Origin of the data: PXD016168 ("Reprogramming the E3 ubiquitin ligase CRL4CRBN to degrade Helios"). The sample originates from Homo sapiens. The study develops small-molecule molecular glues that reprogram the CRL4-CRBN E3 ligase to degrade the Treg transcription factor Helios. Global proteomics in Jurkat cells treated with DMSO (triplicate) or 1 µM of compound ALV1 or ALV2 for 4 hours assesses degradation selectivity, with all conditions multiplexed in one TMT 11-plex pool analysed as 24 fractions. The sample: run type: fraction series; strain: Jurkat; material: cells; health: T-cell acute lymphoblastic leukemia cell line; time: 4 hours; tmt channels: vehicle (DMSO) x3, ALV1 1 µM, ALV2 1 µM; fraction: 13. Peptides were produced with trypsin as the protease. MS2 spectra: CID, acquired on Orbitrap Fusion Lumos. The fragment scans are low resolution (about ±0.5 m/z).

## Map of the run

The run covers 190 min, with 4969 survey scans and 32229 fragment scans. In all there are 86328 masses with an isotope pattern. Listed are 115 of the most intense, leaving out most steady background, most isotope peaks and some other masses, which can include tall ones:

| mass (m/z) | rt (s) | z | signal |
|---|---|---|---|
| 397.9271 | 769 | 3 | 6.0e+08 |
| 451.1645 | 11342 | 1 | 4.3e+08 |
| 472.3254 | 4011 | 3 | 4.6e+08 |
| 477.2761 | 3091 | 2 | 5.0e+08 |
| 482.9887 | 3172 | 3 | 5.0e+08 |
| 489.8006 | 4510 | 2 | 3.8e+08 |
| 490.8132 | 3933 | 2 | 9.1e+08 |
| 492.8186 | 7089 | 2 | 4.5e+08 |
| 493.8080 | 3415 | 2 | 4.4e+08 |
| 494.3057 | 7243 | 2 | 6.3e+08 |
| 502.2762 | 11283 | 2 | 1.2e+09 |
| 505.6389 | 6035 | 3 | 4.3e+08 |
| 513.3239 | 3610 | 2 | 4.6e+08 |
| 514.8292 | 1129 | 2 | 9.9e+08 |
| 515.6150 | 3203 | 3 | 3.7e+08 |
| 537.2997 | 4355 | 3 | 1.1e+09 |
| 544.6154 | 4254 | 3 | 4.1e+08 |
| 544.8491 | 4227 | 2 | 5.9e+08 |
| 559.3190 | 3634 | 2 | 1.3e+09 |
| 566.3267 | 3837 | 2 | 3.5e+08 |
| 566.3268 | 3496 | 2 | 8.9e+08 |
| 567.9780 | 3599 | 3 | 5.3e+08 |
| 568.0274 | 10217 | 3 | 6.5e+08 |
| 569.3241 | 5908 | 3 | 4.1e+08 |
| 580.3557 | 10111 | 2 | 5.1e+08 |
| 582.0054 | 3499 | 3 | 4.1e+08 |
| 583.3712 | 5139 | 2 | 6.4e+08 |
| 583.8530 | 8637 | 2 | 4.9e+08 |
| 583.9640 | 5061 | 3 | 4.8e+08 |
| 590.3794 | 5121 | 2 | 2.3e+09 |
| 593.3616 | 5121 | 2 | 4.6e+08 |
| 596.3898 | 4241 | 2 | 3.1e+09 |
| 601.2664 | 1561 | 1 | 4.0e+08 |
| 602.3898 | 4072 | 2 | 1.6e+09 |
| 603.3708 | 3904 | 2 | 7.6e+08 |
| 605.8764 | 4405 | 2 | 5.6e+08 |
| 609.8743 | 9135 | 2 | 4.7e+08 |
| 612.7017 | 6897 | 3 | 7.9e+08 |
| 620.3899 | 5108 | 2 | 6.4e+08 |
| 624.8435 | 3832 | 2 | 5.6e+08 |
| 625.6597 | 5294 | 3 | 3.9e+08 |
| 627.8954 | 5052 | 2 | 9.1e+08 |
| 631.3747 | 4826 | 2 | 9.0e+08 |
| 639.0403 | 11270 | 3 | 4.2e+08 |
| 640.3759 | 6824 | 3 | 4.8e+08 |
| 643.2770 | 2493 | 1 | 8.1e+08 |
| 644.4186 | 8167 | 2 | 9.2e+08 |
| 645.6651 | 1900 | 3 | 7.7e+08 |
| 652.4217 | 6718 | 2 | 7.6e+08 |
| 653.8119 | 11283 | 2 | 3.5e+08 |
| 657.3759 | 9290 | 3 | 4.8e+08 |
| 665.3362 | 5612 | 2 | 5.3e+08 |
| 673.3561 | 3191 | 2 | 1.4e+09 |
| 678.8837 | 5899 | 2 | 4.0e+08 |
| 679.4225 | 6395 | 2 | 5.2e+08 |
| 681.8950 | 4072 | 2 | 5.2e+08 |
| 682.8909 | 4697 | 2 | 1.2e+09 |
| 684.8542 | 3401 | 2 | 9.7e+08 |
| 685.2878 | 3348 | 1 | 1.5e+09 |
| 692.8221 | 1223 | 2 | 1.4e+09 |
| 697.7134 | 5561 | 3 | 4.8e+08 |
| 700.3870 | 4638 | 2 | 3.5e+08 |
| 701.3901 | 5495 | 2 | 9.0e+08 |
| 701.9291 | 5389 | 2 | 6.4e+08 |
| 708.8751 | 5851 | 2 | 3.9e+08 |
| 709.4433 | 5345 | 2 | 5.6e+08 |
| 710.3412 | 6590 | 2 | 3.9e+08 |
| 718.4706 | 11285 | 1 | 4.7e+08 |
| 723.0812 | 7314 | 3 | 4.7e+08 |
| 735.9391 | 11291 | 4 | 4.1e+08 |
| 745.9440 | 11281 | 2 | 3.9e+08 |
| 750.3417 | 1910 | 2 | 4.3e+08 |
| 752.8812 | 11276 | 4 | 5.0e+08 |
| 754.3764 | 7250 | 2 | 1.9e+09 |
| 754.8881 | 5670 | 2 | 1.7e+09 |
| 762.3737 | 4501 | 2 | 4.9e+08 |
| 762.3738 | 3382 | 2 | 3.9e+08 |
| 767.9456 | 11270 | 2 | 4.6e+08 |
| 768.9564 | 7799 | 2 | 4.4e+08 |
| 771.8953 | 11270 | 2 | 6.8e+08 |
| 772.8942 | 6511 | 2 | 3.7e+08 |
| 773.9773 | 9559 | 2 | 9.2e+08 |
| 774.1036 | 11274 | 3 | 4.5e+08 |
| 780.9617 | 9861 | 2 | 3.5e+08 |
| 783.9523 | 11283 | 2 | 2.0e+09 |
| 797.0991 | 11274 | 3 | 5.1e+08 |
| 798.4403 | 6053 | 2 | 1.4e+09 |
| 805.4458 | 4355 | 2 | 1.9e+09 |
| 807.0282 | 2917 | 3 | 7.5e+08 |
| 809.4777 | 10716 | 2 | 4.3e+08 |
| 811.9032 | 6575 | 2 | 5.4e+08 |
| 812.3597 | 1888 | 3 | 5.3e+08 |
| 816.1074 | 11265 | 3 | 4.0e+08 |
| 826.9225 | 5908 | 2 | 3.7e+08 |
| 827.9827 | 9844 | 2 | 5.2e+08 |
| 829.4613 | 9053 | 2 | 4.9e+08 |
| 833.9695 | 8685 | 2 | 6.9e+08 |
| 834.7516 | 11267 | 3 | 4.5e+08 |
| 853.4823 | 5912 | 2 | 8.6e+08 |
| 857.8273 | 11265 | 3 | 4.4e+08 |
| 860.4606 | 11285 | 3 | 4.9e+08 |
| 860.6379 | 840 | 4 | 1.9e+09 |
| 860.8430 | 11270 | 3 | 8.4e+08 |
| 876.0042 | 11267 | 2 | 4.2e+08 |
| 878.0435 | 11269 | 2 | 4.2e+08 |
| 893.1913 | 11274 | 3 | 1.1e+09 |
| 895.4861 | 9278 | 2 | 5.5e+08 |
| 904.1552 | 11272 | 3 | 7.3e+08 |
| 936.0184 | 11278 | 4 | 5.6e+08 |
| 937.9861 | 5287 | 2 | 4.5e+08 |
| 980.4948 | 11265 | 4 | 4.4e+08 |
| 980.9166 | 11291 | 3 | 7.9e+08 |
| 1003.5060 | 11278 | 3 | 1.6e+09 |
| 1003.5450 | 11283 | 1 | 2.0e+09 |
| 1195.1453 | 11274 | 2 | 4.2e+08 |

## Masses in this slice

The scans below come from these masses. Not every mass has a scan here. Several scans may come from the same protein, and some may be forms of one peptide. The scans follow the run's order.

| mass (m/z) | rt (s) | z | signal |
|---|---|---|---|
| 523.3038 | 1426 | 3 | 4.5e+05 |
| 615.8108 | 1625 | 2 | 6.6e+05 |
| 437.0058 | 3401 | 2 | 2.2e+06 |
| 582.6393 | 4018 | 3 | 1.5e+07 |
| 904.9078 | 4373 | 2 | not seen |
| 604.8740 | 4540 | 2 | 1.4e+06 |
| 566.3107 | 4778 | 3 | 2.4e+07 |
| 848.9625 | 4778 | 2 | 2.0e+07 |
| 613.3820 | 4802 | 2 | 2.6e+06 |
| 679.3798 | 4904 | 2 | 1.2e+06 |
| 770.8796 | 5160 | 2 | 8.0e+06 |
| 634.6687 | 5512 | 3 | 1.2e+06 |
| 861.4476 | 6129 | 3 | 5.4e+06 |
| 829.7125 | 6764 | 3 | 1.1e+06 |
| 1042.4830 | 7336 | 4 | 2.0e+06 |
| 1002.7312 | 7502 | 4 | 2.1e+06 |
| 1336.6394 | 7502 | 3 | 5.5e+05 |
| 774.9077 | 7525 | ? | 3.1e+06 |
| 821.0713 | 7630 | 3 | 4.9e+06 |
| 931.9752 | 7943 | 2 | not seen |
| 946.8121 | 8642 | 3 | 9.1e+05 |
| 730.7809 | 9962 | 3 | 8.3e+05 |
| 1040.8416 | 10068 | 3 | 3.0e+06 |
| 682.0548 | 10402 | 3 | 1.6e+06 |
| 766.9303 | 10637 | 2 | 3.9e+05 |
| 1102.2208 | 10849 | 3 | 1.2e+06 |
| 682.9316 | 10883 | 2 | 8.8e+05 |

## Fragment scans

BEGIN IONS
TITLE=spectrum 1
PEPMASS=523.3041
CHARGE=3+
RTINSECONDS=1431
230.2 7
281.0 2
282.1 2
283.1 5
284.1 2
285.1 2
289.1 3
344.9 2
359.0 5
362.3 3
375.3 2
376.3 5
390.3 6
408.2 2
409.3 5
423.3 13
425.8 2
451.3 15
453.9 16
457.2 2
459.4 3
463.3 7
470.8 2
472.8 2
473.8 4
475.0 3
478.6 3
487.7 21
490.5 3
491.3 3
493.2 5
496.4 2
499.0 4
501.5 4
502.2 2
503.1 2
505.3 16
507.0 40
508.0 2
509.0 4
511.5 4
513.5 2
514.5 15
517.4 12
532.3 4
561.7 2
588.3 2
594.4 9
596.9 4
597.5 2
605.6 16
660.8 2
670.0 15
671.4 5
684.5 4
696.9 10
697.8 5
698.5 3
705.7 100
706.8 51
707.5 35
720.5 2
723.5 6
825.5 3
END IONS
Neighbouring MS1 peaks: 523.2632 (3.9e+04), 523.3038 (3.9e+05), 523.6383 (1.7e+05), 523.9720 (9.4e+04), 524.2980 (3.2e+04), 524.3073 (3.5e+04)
Sequences that fit:
1. [TMT6plex]-EK[TMT6plex]EESMK[TMT6plex] [highly likely, 95%]
Source protein: Dehydrogenase/reductase SDR family member 4 (DHRS4, Q9BTZ2) (or a close relative)
Explained peaks:
y4^2	362.3
y1	376.3
b3^2	423.3
b4^2	487.7
parent-18^3	517.4
y3	594.4
y6^2	605.6
b2-18	698.5
y4	723.5

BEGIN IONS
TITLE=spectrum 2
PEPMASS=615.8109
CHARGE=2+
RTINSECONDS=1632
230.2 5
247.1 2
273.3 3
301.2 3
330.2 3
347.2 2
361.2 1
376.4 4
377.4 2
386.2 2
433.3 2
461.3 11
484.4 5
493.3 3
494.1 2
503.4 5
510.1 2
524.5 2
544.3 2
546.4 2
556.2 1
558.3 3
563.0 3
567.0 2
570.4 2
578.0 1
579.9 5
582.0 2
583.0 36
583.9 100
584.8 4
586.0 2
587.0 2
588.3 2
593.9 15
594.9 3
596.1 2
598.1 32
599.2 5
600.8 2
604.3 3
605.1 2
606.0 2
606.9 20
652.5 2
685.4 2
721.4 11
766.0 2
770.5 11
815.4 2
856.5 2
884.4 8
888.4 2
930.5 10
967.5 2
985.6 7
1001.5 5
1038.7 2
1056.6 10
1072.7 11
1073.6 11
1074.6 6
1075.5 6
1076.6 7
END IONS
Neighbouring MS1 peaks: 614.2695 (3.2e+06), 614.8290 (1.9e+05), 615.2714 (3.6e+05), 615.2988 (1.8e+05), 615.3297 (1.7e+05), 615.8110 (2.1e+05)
Sequences that fit:
1. [TMT6plex]-AC[Carbamidomethyl]PYYTAR [almost certain, 99%]
Source protein: Fanconi anemia group J protein (BRIP1, Q9BX63)
Explained peaks:
a1	273.3
b1	301.2
y3-17	330.2
y3	347.2
a2	433.3
b2	461.3
y4-17	493.3
b3	558.3
parent-18^2	606.9
b4	721.4
y6	770.5
b5	884.4
y7	930.5
b6-18	967.5
b6	985.6
b7	1056.6

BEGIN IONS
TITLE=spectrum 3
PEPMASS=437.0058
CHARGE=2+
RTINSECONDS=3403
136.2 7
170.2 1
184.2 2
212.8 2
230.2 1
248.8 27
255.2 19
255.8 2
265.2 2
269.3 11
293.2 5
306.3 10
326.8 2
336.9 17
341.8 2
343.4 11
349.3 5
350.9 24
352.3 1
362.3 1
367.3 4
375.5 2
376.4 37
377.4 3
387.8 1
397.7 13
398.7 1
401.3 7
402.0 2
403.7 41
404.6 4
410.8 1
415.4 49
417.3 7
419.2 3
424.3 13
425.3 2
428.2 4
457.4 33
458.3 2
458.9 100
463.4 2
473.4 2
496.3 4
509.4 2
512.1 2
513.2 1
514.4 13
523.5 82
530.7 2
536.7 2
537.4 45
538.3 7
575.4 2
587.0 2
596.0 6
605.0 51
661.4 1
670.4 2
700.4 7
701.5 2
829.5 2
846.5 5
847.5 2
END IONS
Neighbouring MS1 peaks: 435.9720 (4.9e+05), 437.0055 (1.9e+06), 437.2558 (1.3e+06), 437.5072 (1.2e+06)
Sequences that fit: no confident match

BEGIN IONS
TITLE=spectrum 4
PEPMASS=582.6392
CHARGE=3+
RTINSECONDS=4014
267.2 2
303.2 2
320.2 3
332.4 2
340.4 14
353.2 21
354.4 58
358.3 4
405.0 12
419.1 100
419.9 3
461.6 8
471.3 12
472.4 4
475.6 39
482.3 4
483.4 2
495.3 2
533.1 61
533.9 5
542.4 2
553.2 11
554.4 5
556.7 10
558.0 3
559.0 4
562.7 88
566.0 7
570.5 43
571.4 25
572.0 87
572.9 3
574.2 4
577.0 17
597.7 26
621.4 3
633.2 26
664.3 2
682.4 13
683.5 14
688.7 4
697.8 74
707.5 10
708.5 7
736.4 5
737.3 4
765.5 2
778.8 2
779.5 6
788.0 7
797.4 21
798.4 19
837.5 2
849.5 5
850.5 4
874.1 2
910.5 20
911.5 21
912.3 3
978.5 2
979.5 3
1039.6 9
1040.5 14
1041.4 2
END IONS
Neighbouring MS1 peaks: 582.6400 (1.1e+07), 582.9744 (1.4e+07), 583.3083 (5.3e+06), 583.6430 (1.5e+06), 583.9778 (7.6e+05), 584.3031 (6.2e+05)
Sequences that fit: none found

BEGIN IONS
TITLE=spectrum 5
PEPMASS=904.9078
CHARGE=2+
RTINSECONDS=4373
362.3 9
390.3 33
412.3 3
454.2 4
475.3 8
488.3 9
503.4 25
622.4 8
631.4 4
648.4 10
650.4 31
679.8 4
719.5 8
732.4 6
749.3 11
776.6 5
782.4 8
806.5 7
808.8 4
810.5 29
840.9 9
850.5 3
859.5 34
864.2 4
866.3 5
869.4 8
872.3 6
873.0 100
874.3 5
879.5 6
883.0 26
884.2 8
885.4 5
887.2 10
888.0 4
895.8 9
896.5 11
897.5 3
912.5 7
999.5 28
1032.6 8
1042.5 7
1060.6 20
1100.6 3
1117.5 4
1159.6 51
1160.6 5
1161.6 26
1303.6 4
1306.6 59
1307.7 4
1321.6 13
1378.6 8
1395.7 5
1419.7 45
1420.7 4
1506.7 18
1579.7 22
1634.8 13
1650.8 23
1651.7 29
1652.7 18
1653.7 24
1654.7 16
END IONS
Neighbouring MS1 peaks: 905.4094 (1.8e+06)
Sequences that fit:
1. [TMT6plex]-C[Carbamidomethyl]LFC[Carbamidomethyl]SYTC[Carbamidomethyl]GQQR [almost certain, 99%]
Source protein: Zinc finger protein 507 (ZNF507, Q8TCN5)
Explained peaks:
a1	362.3
b1	390.3
a2	475.3
y4	488.3
b2	503.4
a3	622.4
y5-17	631.4
y5	648.4
b3	650.4
y6-17	732.4
y6	749.3
a4	782.4
b4	810.5
a5	869.4
b5-18	879.5
parent-18^2	895.8
b5	897.5
y7	912.5
y8	999.5
b6-18	1042.5
b6	1060.6
y9	1159.6
y9 M+1	1160.6
b7	1161.6
b8-18	1303.6
y10	1306.6
y10 M+1	1307.7
b8	1321.6
b9	1378.6
y11	1419.7
y11 M+1	1420.7
b10	1506.7
b11	1634.8

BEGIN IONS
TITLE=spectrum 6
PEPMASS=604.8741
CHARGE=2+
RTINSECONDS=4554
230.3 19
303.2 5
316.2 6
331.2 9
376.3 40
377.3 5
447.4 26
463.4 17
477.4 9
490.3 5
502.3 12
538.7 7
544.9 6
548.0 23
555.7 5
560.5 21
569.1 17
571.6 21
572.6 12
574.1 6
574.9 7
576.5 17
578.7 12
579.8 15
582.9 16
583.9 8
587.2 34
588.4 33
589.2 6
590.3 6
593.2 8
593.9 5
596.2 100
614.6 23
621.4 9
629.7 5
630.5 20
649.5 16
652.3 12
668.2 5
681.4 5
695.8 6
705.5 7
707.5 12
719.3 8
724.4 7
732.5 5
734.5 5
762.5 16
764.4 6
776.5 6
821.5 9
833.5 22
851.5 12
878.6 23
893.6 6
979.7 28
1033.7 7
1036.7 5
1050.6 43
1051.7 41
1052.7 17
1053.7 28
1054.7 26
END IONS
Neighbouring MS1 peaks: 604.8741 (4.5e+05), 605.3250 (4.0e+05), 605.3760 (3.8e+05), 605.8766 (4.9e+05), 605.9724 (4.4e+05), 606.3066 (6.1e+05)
Sequences that fit:
1. [TMT6plex]-TGNFLAK[TMT6plex] [almost certain, 99%]
Source protein: WD repeat-containing protein 81 (WDR81, Q562E7)
Explained peaks:
a1	303.2
b1	331.2
y1	376.3
y1 M+1	377.3
y2	447.4
b3	502.3
y3	560.5
parent-18^2	596.2
a4	621.4
b4	649.5
y4	707.5
a5	734.5
b5	762.5
y5	821.5
b6	833.5
y6	878.6

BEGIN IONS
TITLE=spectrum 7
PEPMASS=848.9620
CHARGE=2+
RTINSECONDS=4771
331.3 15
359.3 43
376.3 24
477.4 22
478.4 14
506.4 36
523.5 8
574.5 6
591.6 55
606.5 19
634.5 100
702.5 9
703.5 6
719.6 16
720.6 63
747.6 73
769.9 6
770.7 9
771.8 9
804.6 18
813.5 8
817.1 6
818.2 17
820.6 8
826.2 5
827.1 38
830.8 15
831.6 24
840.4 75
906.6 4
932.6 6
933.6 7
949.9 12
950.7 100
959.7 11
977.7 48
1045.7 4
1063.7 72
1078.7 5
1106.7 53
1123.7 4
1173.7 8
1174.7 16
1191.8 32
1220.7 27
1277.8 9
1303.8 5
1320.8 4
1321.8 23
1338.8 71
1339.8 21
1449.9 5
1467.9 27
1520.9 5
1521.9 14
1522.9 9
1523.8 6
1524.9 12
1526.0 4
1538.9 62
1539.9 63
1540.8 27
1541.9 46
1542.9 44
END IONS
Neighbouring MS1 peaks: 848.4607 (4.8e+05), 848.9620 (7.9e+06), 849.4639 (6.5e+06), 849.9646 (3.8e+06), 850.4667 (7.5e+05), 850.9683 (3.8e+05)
Sequences that fit:
1. [TMT6plex]-EFQLTEENTK[TMT6plex] [almost certain, 99%]
Source protein: Poly(A) RNA polymerase, mitochondrial (MTPAP, Q9NVV4)
Explained peaks:
a1	331.3
b1	359.3
y1	376.3
y2	477.4
b2	506.4
y7-18^2	523.5
y3-17	574.5
y3	591.6
a3	606.5
b3	634.5
y4-18	702.5
a4	719.6
y4	720.6
b4	747.6
a5	820.6
b5-17 or y5-18	831.6
parent-18^2	840.4
y6-18	932.6
y6-17	933.6
y6	950.7
b6-18	959.7
b6	977.7
y7-18	1045.7
y7	1063.7
a7	1078.7
b7	1106.7
y8-18	1173.7
y8-17	1174.7
y8	1191.8
b8	1220.7
b9-18	1303.8
y9-18	1320.8
b9	1321.8
y9	1338.8
y9 M+1	1339.8

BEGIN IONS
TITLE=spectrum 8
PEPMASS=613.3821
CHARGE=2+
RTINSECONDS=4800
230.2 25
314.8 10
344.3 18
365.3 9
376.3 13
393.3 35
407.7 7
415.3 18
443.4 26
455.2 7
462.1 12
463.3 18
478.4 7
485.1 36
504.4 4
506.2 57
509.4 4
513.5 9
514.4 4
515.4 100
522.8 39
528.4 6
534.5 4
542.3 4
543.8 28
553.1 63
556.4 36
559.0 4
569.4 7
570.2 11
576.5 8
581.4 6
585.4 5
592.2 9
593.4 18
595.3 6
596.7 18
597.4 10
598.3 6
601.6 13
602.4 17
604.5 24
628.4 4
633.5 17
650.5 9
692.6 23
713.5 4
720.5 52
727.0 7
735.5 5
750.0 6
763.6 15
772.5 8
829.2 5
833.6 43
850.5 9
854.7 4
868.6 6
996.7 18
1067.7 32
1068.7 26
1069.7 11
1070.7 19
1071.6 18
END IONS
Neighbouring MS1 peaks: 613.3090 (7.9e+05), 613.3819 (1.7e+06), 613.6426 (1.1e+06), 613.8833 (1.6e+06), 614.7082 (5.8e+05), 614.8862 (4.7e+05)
Sequences that fit:
1. [TMT6plex]-YISGLSK[TMT6plex] [almost certain, 99%]
Source protein: Fanconi anemia group J protein (BRIP1, Q9BX63)
Explained peaks:
a1	365.3
y1	376.3
b1	393.3
y2	463.3
a2	478.4
b2	506.2
y3	576.5
b3	593.4
parent-18^2	604.5
y4	633.5
b4	650.5
y5	720.5
a5	735.5
b5	763.6
y6	833.6
b6	850.5

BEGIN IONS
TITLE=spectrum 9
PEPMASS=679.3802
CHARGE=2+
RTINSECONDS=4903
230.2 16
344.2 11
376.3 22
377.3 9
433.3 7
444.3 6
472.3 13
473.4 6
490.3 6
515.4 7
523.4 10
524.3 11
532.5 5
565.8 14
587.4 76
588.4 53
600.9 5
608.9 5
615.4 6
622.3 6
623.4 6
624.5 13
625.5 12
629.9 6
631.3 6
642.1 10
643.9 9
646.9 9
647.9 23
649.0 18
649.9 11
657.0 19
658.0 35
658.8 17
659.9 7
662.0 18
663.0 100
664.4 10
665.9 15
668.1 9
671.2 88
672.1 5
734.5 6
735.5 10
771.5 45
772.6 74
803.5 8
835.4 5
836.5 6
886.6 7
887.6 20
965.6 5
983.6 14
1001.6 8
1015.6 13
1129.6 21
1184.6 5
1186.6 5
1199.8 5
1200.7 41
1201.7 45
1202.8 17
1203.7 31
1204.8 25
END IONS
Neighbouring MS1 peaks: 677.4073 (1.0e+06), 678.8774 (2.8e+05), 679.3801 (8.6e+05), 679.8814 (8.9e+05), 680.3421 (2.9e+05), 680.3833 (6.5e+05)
Sequences that fit:
1. [TMT6plex]-NQDFTFK[TMT6plex] [almost certain, 99%]
Source protein: Swi5-dependent recombination DNA repair protein 1 homolog (SFR1, Q86XK3)
Explained peaks:
b1	344.2
y1	376.3
a2	444.3
b2	472.3
y2	523.4
b3	587.4
y3	624.5
b4	734.5
y4	771.5
b5	835.4
y5	886.6
b6-17	965.6

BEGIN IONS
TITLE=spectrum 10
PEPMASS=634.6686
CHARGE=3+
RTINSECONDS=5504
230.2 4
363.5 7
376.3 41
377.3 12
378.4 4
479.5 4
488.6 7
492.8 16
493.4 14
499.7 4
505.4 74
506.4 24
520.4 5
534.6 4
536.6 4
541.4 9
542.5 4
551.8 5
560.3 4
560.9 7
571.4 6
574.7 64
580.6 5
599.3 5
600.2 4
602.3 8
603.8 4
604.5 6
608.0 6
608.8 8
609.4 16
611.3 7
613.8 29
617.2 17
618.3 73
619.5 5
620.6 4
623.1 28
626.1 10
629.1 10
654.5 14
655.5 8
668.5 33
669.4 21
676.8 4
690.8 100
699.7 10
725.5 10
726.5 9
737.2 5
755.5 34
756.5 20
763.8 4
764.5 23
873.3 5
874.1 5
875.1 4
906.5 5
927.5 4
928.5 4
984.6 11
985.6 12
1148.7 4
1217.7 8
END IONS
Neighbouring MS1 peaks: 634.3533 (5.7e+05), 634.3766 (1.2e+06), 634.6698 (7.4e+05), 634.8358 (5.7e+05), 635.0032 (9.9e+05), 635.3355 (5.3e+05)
Sequences that fit:
1. [TMT6plex]-DPVIASDGYSYEK[TMT6plex] [almost certain, 99%]
Source protein: WD repeat, SAM and U-box domain-containing protein 1 (WDSUB1, Q8N9V3)
Explained peaks:
y1	376.3
y1 M+1	377.3
b8^2	492.8
y2	505.4
y2 M+1	506.4
b3	541.4
b3 M+1	542.5
b9^2	574.7
b10^2	618.3
parent-18^3	629.1
b4	654.5
y3	668.5
b11^2	699.7
b5	725.5
y4	755.5
y4 M+1	756.5
b7	927.5
b8	984.6

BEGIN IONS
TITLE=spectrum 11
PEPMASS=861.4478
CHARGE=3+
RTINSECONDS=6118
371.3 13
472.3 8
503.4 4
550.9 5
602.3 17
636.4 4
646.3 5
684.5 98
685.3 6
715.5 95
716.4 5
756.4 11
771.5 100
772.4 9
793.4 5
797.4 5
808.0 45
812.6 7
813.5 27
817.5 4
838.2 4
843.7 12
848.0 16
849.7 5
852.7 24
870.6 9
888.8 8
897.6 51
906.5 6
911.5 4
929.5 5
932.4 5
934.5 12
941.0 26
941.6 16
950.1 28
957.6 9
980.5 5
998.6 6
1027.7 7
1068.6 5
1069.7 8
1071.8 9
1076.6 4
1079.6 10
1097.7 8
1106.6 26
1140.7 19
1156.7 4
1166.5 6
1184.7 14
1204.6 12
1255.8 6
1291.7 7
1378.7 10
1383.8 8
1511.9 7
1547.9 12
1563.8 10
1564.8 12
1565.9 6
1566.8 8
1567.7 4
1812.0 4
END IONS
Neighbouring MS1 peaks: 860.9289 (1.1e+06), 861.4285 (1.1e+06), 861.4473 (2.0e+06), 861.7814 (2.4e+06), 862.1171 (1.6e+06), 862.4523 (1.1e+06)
Sequences that fit:
1. [TMT6plex]-GTDVLPSQIDQQNSVSPDTPVR [almost certain, 99%]
Source protein: Ligand-dependent nuclear receptor-interacting factor 1 (LRIF1, Q5T3J3)
Explained peaks:
y3	371.3
y4	472.3
b3	503.4
b4	602.3
y6	684.5
y6 M+1	685.3
b5	715.5
b5 M+1	716.4
b12^2	756.4
y7	771.5
y7 M+1	772.4
b6	812.6
b13^2	813.5
b14-18^2	848.0
y8	870.6
b15-18^2	897.6
b15^2	906.5
y17^2	934.5
b16-18^2	941.0
b16^2	950.1
y9	957.6
b17^2	998.6
b8	1027.7
b19-18^2	1097.7
b19^2	1106.6
b9	1140.7
b21^2	1204.6
b10	1255.8
b11	1383.8
b12	1511.9
b15	1812.0

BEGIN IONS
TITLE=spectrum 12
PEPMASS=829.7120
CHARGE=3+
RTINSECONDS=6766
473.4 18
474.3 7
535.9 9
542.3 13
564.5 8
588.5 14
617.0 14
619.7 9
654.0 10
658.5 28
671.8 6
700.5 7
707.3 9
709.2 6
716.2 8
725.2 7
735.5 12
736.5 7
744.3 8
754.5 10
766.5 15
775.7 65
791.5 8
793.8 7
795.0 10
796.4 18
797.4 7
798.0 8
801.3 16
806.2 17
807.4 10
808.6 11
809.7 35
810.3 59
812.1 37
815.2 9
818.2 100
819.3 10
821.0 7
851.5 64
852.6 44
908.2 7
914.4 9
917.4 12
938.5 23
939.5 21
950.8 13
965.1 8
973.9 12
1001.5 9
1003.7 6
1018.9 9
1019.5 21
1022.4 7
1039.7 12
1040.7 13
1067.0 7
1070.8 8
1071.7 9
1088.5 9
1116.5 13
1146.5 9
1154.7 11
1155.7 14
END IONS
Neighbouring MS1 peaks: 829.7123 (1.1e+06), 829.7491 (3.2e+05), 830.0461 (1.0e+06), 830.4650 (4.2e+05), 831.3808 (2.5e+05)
Sequences that fit:
1. [TMT6plex]-METYC[Carbamidomethyl]SSGSTDTSPVIDAVTH [almost certain, 99%]
Source protein: D-beta-hydroxybutyrate dehydrogenase, mitochondrial (BDH1, Q02338)
Explained peaks:
y5	542.3
b10-18^2	658.5
y13^2	671.8
y14^2	700.5
b11^2	725.2
y7 or b4	754.5
b12-18^2	766.5
b12^2	775.7
y8	851.5
y8 M+1	852.6
b5	914.4
y9	938.5
b6	1001.5
y10	1039.7
b7	1088.5
y11	1154.7

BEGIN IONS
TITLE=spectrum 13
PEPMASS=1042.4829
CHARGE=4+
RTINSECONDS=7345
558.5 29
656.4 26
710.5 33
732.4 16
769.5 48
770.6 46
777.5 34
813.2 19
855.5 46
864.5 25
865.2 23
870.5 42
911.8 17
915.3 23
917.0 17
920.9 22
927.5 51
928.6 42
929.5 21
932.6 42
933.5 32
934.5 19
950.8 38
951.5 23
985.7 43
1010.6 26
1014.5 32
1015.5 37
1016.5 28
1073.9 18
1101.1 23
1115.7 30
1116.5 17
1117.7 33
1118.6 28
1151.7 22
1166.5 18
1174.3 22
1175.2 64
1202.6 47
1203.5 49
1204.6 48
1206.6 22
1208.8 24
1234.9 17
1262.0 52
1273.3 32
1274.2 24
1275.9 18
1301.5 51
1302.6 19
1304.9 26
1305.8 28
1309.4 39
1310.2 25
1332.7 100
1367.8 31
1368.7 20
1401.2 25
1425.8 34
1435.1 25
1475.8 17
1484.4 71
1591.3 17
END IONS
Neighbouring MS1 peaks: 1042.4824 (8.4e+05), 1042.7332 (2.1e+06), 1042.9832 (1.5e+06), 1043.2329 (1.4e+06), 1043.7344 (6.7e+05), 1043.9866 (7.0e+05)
Sequences that fit:
1. [TMT6plex]-VGQAALYGC[Carbamidomethyl]GC[Carbamidomethyl]WAENTGAHNPYSTAVSTSGC[Carbamidomethyl]GEHLVR [highly likely, 90%]
Source protein: Threonine aspartase 1 (TASP1, Q9H6P5)
Explained peaks:
y10^2	558.5
b5	656.4
y6	710.5
b6	769.5
y7	870.5
y8	927.5
b7	932.6
b7 M+1	933.5
y9	1014.5
y10	1115.7
y10 M+1	1116.5
b20^2	1174.3
y11	1202.6
b10	1206.6
y12	1301.5
y12 M+1	1302.6
y26^2	1401.2

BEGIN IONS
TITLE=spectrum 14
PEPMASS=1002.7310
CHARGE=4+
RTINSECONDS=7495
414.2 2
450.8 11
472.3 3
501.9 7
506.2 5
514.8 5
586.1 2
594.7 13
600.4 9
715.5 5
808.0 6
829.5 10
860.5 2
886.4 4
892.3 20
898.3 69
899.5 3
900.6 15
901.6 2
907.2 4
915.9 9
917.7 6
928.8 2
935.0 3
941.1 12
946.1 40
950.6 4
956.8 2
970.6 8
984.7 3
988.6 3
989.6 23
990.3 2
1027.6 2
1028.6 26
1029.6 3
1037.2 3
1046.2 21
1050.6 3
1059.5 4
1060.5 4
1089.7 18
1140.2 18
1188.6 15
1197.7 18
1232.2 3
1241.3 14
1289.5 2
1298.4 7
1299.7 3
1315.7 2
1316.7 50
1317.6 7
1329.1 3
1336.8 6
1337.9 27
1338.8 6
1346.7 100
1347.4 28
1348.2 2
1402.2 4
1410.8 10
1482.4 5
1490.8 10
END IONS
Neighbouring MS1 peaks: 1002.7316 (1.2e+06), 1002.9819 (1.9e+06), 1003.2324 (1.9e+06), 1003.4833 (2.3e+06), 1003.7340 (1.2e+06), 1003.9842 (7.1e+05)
Sequences that fit:
1. [TMT6plex]-ELQDNAQC[Carbamidomethyl]QPNSDTSLSGNNVVEYIPNAERPYR [almost certain, 99%]
Source protein: Zinc finger protein 507 (ZNF507, Q8TCN5)
Explained peaks:
b6^2	450.8
b2	472.3
y8^2	501.9
b3	600.4
b4	715.5
b5	829.5
y24^3	898.3
b6	900.6
b6 M+1	901.6
y15^2	917.7
y25^3	941.1
y16^2	946.1
y17^2	989.6
b7	1028.6
b7 M+1	1029.6
y18^2	1046.2
b17-18^2	1050.6
b17^2	1059.5
y19^2	1089.7
y20^2	1140.2
b8	1188.6
y21^2	1197.7
y22-18^2	1232.2
y22^2	1241.3
y23^2	1298.4
b9	1316.7
b9 M+1	1317.6
y24-18^2	1337.9
y24^2	1346.7
y25^2	1410.8
y26^2	1490.8

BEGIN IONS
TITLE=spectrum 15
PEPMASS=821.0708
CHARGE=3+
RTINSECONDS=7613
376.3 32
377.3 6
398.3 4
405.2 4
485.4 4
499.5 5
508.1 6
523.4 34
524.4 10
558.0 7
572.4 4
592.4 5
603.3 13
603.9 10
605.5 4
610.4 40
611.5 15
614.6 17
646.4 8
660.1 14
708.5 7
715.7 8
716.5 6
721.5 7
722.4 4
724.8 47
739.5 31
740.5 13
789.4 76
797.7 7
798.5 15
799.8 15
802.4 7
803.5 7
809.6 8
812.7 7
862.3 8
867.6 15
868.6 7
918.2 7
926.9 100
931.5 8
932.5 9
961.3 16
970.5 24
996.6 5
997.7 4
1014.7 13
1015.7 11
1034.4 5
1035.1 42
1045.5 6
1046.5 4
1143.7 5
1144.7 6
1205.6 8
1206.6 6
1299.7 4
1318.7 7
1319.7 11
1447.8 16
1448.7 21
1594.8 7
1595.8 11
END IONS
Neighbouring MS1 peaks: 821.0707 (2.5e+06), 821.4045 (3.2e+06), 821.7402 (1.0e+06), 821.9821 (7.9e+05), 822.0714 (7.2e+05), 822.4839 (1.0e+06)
Sequences that fit:
1. [TMT6plex]-PASSTEENC[Carbamidomethyl]LEFQESFK[TMT6plex] [almost certain, 99%]
Source protein: Swi5-dependent recombination DNA repair protein 1 homolog (SFR1, Q86XK3)
Explained peaks:
y1	376.3
y1 M+1	377.3
b2	398.3
b3	485.4
y6^2	508.1
y2	523.4
y2 M+1	524.4
b4	572.4
y3-18	592.4
b9^2	603.3
y3	610.4
y3 M+1	611.5
b10^2	660.1
y4-18	721.5
b11^2	724.8
y4	739.5
y4 M+1	740.5
b6	802.4
b13^2	862.3
y5	867.6
y5 M+1	868.6
b14^2	926.9
b7	931.5
y6-18	996.6
y6	1014.7
b8	1045.5
b8 M+1	1046.5
y7	1143.7
b9	1205.6
b9 M+1	1206.6
b10	1318.7
b11	1447.8
b12	1594.8

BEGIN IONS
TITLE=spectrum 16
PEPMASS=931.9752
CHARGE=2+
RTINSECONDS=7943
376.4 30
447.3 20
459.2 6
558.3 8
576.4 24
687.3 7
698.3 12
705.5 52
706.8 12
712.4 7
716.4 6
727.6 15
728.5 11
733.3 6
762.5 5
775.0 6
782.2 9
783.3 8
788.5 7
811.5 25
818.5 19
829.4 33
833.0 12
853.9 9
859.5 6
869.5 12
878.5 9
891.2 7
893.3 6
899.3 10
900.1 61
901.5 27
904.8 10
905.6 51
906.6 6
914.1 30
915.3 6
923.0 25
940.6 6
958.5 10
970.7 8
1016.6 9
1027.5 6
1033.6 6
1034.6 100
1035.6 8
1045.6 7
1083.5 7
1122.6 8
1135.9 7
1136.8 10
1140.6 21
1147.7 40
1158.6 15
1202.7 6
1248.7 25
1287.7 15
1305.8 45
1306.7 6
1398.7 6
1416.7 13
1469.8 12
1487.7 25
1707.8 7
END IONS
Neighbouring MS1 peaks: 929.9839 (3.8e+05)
Sequences that fit:
1. VDDDLGTIESLEEAK[TMT6plex] [almost certain, 99%]
Source protein: Myosin-10 (MYH10, P35580)
Explained peaks:
y1	376.4
y2	447.3
b5	558.3
y3	576.4
b7-18	698.3
y4	705.5
b7	716.4
b8-18	811.5
y5	818.5
b8	829.4
y6	905.6
y6 M+1	906.6
parent-18^2	923.0
b9	958.5
y7-18	1016.6
b10-18	1027.5
y7	1034.6
y7 M+1	1035.6
b10	1045.6
b11-18	1140.6
y8	1147.7
b11	1158.6
y9	1248.7
b12	1287.7
y10	1305.8
y10 M+1	1306.7
b13-18	1398.7
b13	1416.7
b14-18	1469.8
b14	1487.7

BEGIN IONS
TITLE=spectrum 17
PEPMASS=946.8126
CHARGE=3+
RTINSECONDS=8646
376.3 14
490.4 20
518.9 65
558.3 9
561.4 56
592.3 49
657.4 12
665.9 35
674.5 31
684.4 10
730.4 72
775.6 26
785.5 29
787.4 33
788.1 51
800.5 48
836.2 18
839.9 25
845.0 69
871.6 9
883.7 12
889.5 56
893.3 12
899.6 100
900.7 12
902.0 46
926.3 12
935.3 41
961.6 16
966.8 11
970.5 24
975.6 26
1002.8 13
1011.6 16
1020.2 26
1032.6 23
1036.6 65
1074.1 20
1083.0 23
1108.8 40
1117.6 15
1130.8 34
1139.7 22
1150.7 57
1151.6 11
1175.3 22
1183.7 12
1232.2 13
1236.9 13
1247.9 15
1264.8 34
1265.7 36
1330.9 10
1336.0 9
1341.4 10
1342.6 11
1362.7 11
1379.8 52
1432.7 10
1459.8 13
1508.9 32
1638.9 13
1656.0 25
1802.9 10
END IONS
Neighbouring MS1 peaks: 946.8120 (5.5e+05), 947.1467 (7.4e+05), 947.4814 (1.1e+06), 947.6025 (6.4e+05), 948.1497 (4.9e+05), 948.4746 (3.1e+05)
Sequences that fit:
1. [TMT6plex]-NVNNEVHFFENN[Deamidated]NFNTIANK[TMT6plex] [more likely than not, 70%]
2. [TMT6plex]-NVNNEVHFFEN[Deamidated]NNFNTIANK[TMT6plex] [less likely, 20%]
3. [TMT6plex]-NVNNEVHFFENNN[Deamidated]FNTIANK[TMT6plex] [less likely, 5%]
These differ only in where the modification sits.
Source protein: Eukaryotic translation initiation factor 2A (EIF2A, Q9BY44)
Explained peaks (best match):
y1	376.3
y2	490.4
b7^2 or y7^2	518.9
y3	561.4
b8^2	592.3
b9^2	665.9
y4	674.5
b10^2	730.4
y5	775.6
b11^2	787.4
b5	800.5
b12^2	845.0
y6-18	871.6
y6	889.5
y13-18^2 or b13-18^2	893.3
b6	899.6
b6 M+1	900.7
y13^2 or b13^2	902.0
y14-18^2	961.6
y14^2	970.5
b14^2	975.6
y15^2	1020.2
b15^2	1032.6
y7 or b7	1036.6
b16-18^2	1074.1
b16^2	1083.0
b17-18^2	1130.8
b17^2	1139.7
y8	1150.7
y8 M+1	1151.6
b18^2	1175.3
b8	1183.7
b19^2	1232.2
y9	1265.7
y10-17	1362.7
y10	1379.8
b10	1459.8
y11	1508.9
y12-17	1638.9
y12	1656.0
b13 or y13	1802.9

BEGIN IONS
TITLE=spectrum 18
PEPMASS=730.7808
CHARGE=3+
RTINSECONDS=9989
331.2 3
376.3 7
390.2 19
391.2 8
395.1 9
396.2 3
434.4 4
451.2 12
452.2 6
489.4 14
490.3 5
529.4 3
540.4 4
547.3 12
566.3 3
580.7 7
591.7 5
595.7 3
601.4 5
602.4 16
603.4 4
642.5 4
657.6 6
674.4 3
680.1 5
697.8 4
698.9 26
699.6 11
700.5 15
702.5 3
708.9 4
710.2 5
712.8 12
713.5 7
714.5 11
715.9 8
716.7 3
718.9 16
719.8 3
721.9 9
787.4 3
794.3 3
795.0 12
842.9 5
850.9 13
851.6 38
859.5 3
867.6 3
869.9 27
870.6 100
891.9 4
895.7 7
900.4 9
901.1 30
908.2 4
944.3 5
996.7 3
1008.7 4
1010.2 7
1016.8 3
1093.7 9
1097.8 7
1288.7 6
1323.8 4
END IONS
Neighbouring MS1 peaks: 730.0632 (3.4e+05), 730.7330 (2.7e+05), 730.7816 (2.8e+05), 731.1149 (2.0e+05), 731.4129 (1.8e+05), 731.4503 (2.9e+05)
Sequences that fit:
1. [TMT6plex]-VSLLGPVTTPEHQLLK[TMT6plex] [almost certain, 99%]
Source protein: Rac GTPase-activating protein 1 (RACGAP1, Q9H0H5)
Explained peaks:
y1	376.3
y5^2	434.4
y2	489.4
y2 M+1	490.3
b3	529.4
b9-18^2	540.4
y7^2	547.3
y3	602.4
y3 M+1	603.4
b4	642.5
b5	699.6
y4-17	713.5
b12-18^2	721.9
b13^2	795.0
b14^2	851.6
y5	867.6
b7	895.7
b15^2	908.2
y7	1093.7
b9	1097.8
b11	1323.8

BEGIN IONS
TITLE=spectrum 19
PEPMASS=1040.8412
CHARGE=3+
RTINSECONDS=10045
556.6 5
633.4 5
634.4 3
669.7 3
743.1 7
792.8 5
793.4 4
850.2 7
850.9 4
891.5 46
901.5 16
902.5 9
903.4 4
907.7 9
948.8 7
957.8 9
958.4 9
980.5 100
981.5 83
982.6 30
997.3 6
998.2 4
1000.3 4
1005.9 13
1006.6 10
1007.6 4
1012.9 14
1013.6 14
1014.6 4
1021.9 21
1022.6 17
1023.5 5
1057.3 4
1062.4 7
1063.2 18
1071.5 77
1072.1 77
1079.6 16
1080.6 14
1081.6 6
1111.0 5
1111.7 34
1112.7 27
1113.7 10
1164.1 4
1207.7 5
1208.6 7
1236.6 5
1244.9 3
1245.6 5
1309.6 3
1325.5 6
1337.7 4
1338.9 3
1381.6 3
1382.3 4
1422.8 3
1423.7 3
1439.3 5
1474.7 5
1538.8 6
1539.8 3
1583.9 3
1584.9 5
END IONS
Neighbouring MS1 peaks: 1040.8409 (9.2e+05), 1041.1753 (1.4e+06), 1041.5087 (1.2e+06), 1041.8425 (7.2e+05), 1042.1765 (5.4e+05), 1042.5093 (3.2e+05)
Sequences that fit:
1. [TMT6plex]-HSSSC[Carbamidomethyl]LPLPEFVDNTQVPSYC[Carbamidomethyl]LNAR [almost certain, 99%]
Source protein: TBC1 domain family member 24 (TBC1D24, Q9ULP9)
Explained peaks:
y5	633.4
b11^2	743.1
b13^2	850.2
b6	901.5
b6 M+1	902.5
b15^2	957.8
y8	980.5
y17^2	1005.9
b16^2	1021.9
b17^2	1071.5
y9	1079.6
y9 M+1	1080.6
b8	1111.7
b8 M+1	1112.7
y10	1207.7
b9	1208.6
b20^2	1244.9
b10	1337.7
b10 M+1	1338.9
y12	1422.8
y12 M+1	1423.7
b12	1583.9

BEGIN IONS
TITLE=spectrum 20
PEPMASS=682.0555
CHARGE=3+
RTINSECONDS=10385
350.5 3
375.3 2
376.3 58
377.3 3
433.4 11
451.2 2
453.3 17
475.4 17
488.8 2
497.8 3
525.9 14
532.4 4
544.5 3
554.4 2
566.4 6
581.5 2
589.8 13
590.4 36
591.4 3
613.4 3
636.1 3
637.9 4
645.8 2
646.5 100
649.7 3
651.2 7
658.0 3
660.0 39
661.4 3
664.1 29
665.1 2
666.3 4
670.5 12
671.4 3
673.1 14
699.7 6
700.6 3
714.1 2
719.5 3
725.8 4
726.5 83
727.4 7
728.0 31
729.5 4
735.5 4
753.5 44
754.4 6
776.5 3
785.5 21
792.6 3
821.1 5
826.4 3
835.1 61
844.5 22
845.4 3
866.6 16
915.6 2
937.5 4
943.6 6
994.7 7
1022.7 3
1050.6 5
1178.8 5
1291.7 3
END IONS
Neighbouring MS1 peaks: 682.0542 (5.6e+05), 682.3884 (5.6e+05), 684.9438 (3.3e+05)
Sequences that fit:
1. [TMT6plex]-D[Dehydrated]GTAGIPNLQLYDVK[TMT6plex] [about even, 50%]
2. [TMT6plex]-DGT[Dehydrated]AGIPNLQLYDVK[TMT6plex] [about even, 40%]
These differ only in where the modification sits.
Source protein: Eukaryotic translation initiation factor 2A (EIF2A, Q9BY44)
Explained peaks (best match):
y1	376.3
y2	475.4
b9^2	525.9
y7^2	554.4
b10^2	589.8
y3	590.4
y3 M+1	591.4
b5	613.4
b11^2	646.5
y9^2	660.0
b6	726.5
b6 M+1	727.4
b12^2	728.0
y4-18	735.5
y4	753.5
y4 M+1	754.4
b13^2	785.5
b14^2	835.1
y5	866.6
b8	937.5
y6	994.7
b9	1050.6
b10	1178.8
b11	1291.7

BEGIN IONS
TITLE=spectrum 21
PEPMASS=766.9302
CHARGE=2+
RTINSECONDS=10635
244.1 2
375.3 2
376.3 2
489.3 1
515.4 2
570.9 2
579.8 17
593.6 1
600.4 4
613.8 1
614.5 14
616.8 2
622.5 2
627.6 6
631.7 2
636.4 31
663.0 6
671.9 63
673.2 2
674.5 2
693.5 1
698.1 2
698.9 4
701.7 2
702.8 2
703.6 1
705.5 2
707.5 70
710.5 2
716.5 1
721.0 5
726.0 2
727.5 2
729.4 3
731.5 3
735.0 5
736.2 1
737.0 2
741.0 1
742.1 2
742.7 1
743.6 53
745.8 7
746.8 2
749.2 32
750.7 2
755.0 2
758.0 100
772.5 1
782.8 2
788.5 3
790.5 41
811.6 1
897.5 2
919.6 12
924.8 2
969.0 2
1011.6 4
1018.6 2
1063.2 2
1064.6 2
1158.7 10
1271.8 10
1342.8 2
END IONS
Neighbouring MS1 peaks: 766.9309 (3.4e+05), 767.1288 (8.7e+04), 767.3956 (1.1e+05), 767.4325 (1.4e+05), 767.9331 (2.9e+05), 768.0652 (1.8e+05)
Sequences that fit:
1. [TMT6plex]-VSVVEPGNFIAAT [almost certain, 99%]
Source protein: D-beta-hydroxybutyrate dehydrogenase, mitochondrial (BDH1, Q02338)
Explained peaks:
y3-18	244.1
y4	375.3
b3	515.4
b4	614.5
y6	636.4
b5	743.6
parent-18^2	758.0
y8	790.5
b7	897.5
y9	919.6
b8	1011.6
y10	1018.6
b9	1158.7
b10	1271.8
b11	1342.8

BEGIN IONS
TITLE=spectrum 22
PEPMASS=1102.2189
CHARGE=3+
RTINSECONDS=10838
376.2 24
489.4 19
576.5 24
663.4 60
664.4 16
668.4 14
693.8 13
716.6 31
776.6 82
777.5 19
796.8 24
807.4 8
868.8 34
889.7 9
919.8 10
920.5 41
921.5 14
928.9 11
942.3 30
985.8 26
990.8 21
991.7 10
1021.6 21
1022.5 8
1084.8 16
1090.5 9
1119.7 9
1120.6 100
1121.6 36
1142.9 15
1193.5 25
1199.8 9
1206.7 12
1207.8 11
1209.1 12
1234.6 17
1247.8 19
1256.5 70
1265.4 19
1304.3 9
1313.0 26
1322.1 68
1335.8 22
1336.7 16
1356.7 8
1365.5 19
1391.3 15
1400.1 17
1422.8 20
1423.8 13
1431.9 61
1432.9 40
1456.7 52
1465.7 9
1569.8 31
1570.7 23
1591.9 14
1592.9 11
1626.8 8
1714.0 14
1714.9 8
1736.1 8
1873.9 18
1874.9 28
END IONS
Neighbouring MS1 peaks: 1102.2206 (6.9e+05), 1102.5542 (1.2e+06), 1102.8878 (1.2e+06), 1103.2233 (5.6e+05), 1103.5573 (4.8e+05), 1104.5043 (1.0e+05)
Sequences that fit:
1. [TMT6plex]-C[Carbamidomethyl]ESSNLTVNTSFGSC[Carbamidomethyl]PQSETIISSLK[TMT6plex] [almost certain, 99%]
Source protein: Fanconi anemia group J protein (BRIP1, Q9BX63)
Explained peaks:
y1	376.2
y2	489.4
y3	576.5
y4	663.4
y4 M+1	664.4
y11^2	716.6
y5	776.6
y5 M+1	777.5
y12^2	796.8
b5	807.4
y14^2	868.8
y6	889.7
b6	920.5
b6 M+1	921.5
y15^2	942.3
y16^2 or b16^2	985.8
y7	990.8
y7 M+1	991.7
b7	1021.6
b7 M+1	1022.5
y8	1119.7
b8	1120.6
b8 M+1	1121.6
y19^2	1142.9
y20^2	1193.5
b20-18^2	1199.8
y9	1206.7
y9 M+1	1207.8
b9	1234.6
b21^2	1265.4
b22^2	1322.1
b10	1335.8
b10 M+1	1336.7
b23^2	1365.5
b11	1422.8
b11 M+1	1423.8
y11	1431.9
y11 M+1	1432.9
b25^2	1465.7
b12	1569.8
b12 M+1	1570.7
y12	1591.9
y12 M+1	1592.9
b13	1626.8
b14	1714.0
b14 M+1	1714.9
y14	1736.1
b15	1873.9

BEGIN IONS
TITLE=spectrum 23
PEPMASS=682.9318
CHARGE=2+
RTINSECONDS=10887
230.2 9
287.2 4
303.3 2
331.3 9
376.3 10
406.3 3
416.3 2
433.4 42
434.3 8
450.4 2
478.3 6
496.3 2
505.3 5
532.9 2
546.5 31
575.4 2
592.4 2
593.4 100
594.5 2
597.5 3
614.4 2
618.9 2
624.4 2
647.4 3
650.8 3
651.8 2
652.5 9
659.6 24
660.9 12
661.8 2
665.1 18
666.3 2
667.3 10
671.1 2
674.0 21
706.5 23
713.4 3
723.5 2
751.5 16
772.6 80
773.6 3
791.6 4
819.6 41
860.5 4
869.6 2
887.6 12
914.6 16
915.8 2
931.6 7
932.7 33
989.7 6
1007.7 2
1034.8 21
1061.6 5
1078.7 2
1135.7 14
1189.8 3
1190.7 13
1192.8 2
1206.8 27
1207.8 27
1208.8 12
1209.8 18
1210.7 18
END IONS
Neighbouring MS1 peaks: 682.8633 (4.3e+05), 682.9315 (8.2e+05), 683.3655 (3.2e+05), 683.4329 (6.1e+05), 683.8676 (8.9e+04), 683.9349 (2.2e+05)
Sequences that fit:
1. [TMT6plex]-TFDLLIGK[TMT6plex] [almost certain, 99%]
Source protein: Arginase-2, mitochondrial (ARG2, P78540)
Explained peaks:
a1	303.3
b1	331.3
y1	376.3
y2-17	416.3
y2	433.4
y2 M+1	434.3
a2	450.4
b2	478.3
y3	546.5
b3-18	575.4
b3	593.4
b3 M+1	594.5
y4	659.6
parent-18^2	674.0
b4	706.5
y5	772.6
y5 M+1	773.6
a5	791.6
b5	819.6
y6-18	869.6
y6	887.6
b6-18	914.6
b6	932.7
b7	989.7
y7	1034.8

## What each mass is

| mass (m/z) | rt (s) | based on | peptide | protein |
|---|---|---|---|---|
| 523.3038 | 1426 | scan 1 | [TMT6plex]-EK[TMT6plex]EESMK[TMT6plex] | DHRS4 (or a close relative) |
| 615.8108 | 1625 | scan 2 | [TMT6plex]-AC[Carbamidomethyl]PYYTAR | BRIP1 |
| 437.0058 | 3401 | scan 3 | unassigned | - |
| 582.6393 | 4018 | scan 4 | unassigned | - |
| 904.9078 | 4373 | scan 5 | [TMT6plex]-C[Carbamidomethyl]LFC[Carbamidomethyl]SYTC[Carbamidomethyl]GQQR | ZNF507 |
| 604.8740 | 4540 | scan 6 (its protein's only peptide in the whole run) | [TMT6plex]-TGNFLAK[TMT6plex] | WDR81 (rests on one peptide) |
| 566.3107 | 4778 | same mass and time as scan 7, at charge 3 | [TMT6plex]-EFQLTEENTK[TMT6plex] | MTPAP |
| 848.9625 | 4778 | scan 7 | [TMT6plex]-EFQLTEENTK[TMT6plex] | MTPAP |
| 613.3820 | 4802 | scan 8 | [TMT6plex]-YISGLSK[TMT6plex] | BRIP1 |
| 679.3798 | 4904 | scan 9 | [TMT6plex]-NQDFTFK[TMT6plex] | SFR1 |
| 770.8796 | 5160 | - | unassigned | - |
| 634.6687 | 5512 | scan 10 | [TMT6plex]-DPVIASDGYSYEK[TMT6plex] | WDSUB1 |
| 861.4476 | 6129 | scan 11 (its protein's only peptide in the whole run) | [TMT6plex]-GTDVLPSQIDQQNSVSPDTPVR | LRIF1 (rests on one peptide) |
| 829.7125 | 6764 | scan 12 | [TMT6plex]-METYC[Carbamidomethyl]SSGSTDTSPVIDAVTH | BDH1 |
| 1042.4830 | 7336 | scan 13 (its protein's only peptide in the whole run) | [TMT6plex]-VGQAALYGC[Carbamidomethyl]GC[Carbamidomethyl]WAENTGAHNPYSTAVSTSGC[Carbamidomethyl]GEHLVR | TASP1 (rests on one peptide) |
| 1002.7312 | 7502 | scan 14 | [TMT6plex]-ELQDNAQC[Carbamidomethyl]QPNSDTSLSGNNVVEYIPNAERPYR | ZNF507 |
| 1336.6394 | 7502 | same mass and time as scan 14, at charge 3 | [TMT6plex]-ELQDNAQC[Carbamidomethyl]QPNSDTSLSGNNVVEYIPNAERPYR | ZNF507 |
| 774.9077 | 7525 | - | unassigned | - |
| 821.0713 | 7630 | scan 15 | [TMT6plex]-PASSTEENC[Carbamidomethyl]LEFQESFK[TMT6plex] | SFR1 |
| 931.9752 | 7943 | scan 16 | VDDDLGTIESLEEAK[TMT6plex] | MYH10 |
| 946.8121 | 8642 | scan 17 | [TMT6plex]-NVNNEVHFFENN[Deamidated]NFNTIANK[TMT6plex] (site uncertain) | EIF2A |
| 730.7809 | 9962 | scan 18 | [TMT6plex]-VSLLGPVTTPEHQLLK[TMT6plex] | RACGAP1 |
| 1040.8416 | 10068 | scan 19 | [TMT6plex]-HSSSC[Carbamidomethyl]LPLPEFVDNTQVPSYC[Carbamidomethyl]LNAR | TBC1D24 |
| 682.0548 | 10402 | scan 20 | [TMT6plex]-D[Dehydrated]GTAGIPNLQLYDVK[TMT6plex] (site uncertain) | EIF2A |
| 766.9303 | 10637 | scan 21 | [TMT6plex]-VSVVEPGNFIAAT | BDH1 |
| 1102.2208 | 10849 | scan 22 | [TMT6plex]-C[Carbamidomethyl]ESSNLTVNTSFGSC[Carbamidomethyl]PQSETIISSLK[TMT6plex] | BRIP1 |
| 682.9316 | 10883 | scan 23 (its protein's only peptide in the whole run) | [TMT6plex]-TFDLLIGK[TMT6plex] | ARG2 (rests on one peptide) |

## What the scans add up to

- Scans 2, 8 and 22: 3 peptides of Fanconi anemia group J protein (BRIP1, Q9BX63). These scans cover residues 349-356, 856-862 and 1053-1078 of its 1249 residues.
- Scans 5 and 14: 2 peptides of Zinc finger protein 507 (ZNF507, Q8TCN5). These scans cover residues 250-261 and 610-642 of its 953 residues.
- Scans 9 and 15: 2 peptides of Swi5-dependent recombination DNA repair protein 1 homolog (SFR1, Q86XK3). These scans cover residues 7-13 and 87-103 of its 245 residues.
- Scans 12 and 21: 2 peptides of D-beta-hydroxybutyrate dehydrogenase, mitochondrial (BDH1, Q02338). These scans cover residues 233-245 and 284-304 of its 343 residues.
- Scans 17 and 20: 2 peptides of Eukaryotic translation initiation factor 2A (EIF2A, Q9BY44). These scans cover residues 101-115 and 145-164 of its 585 residues.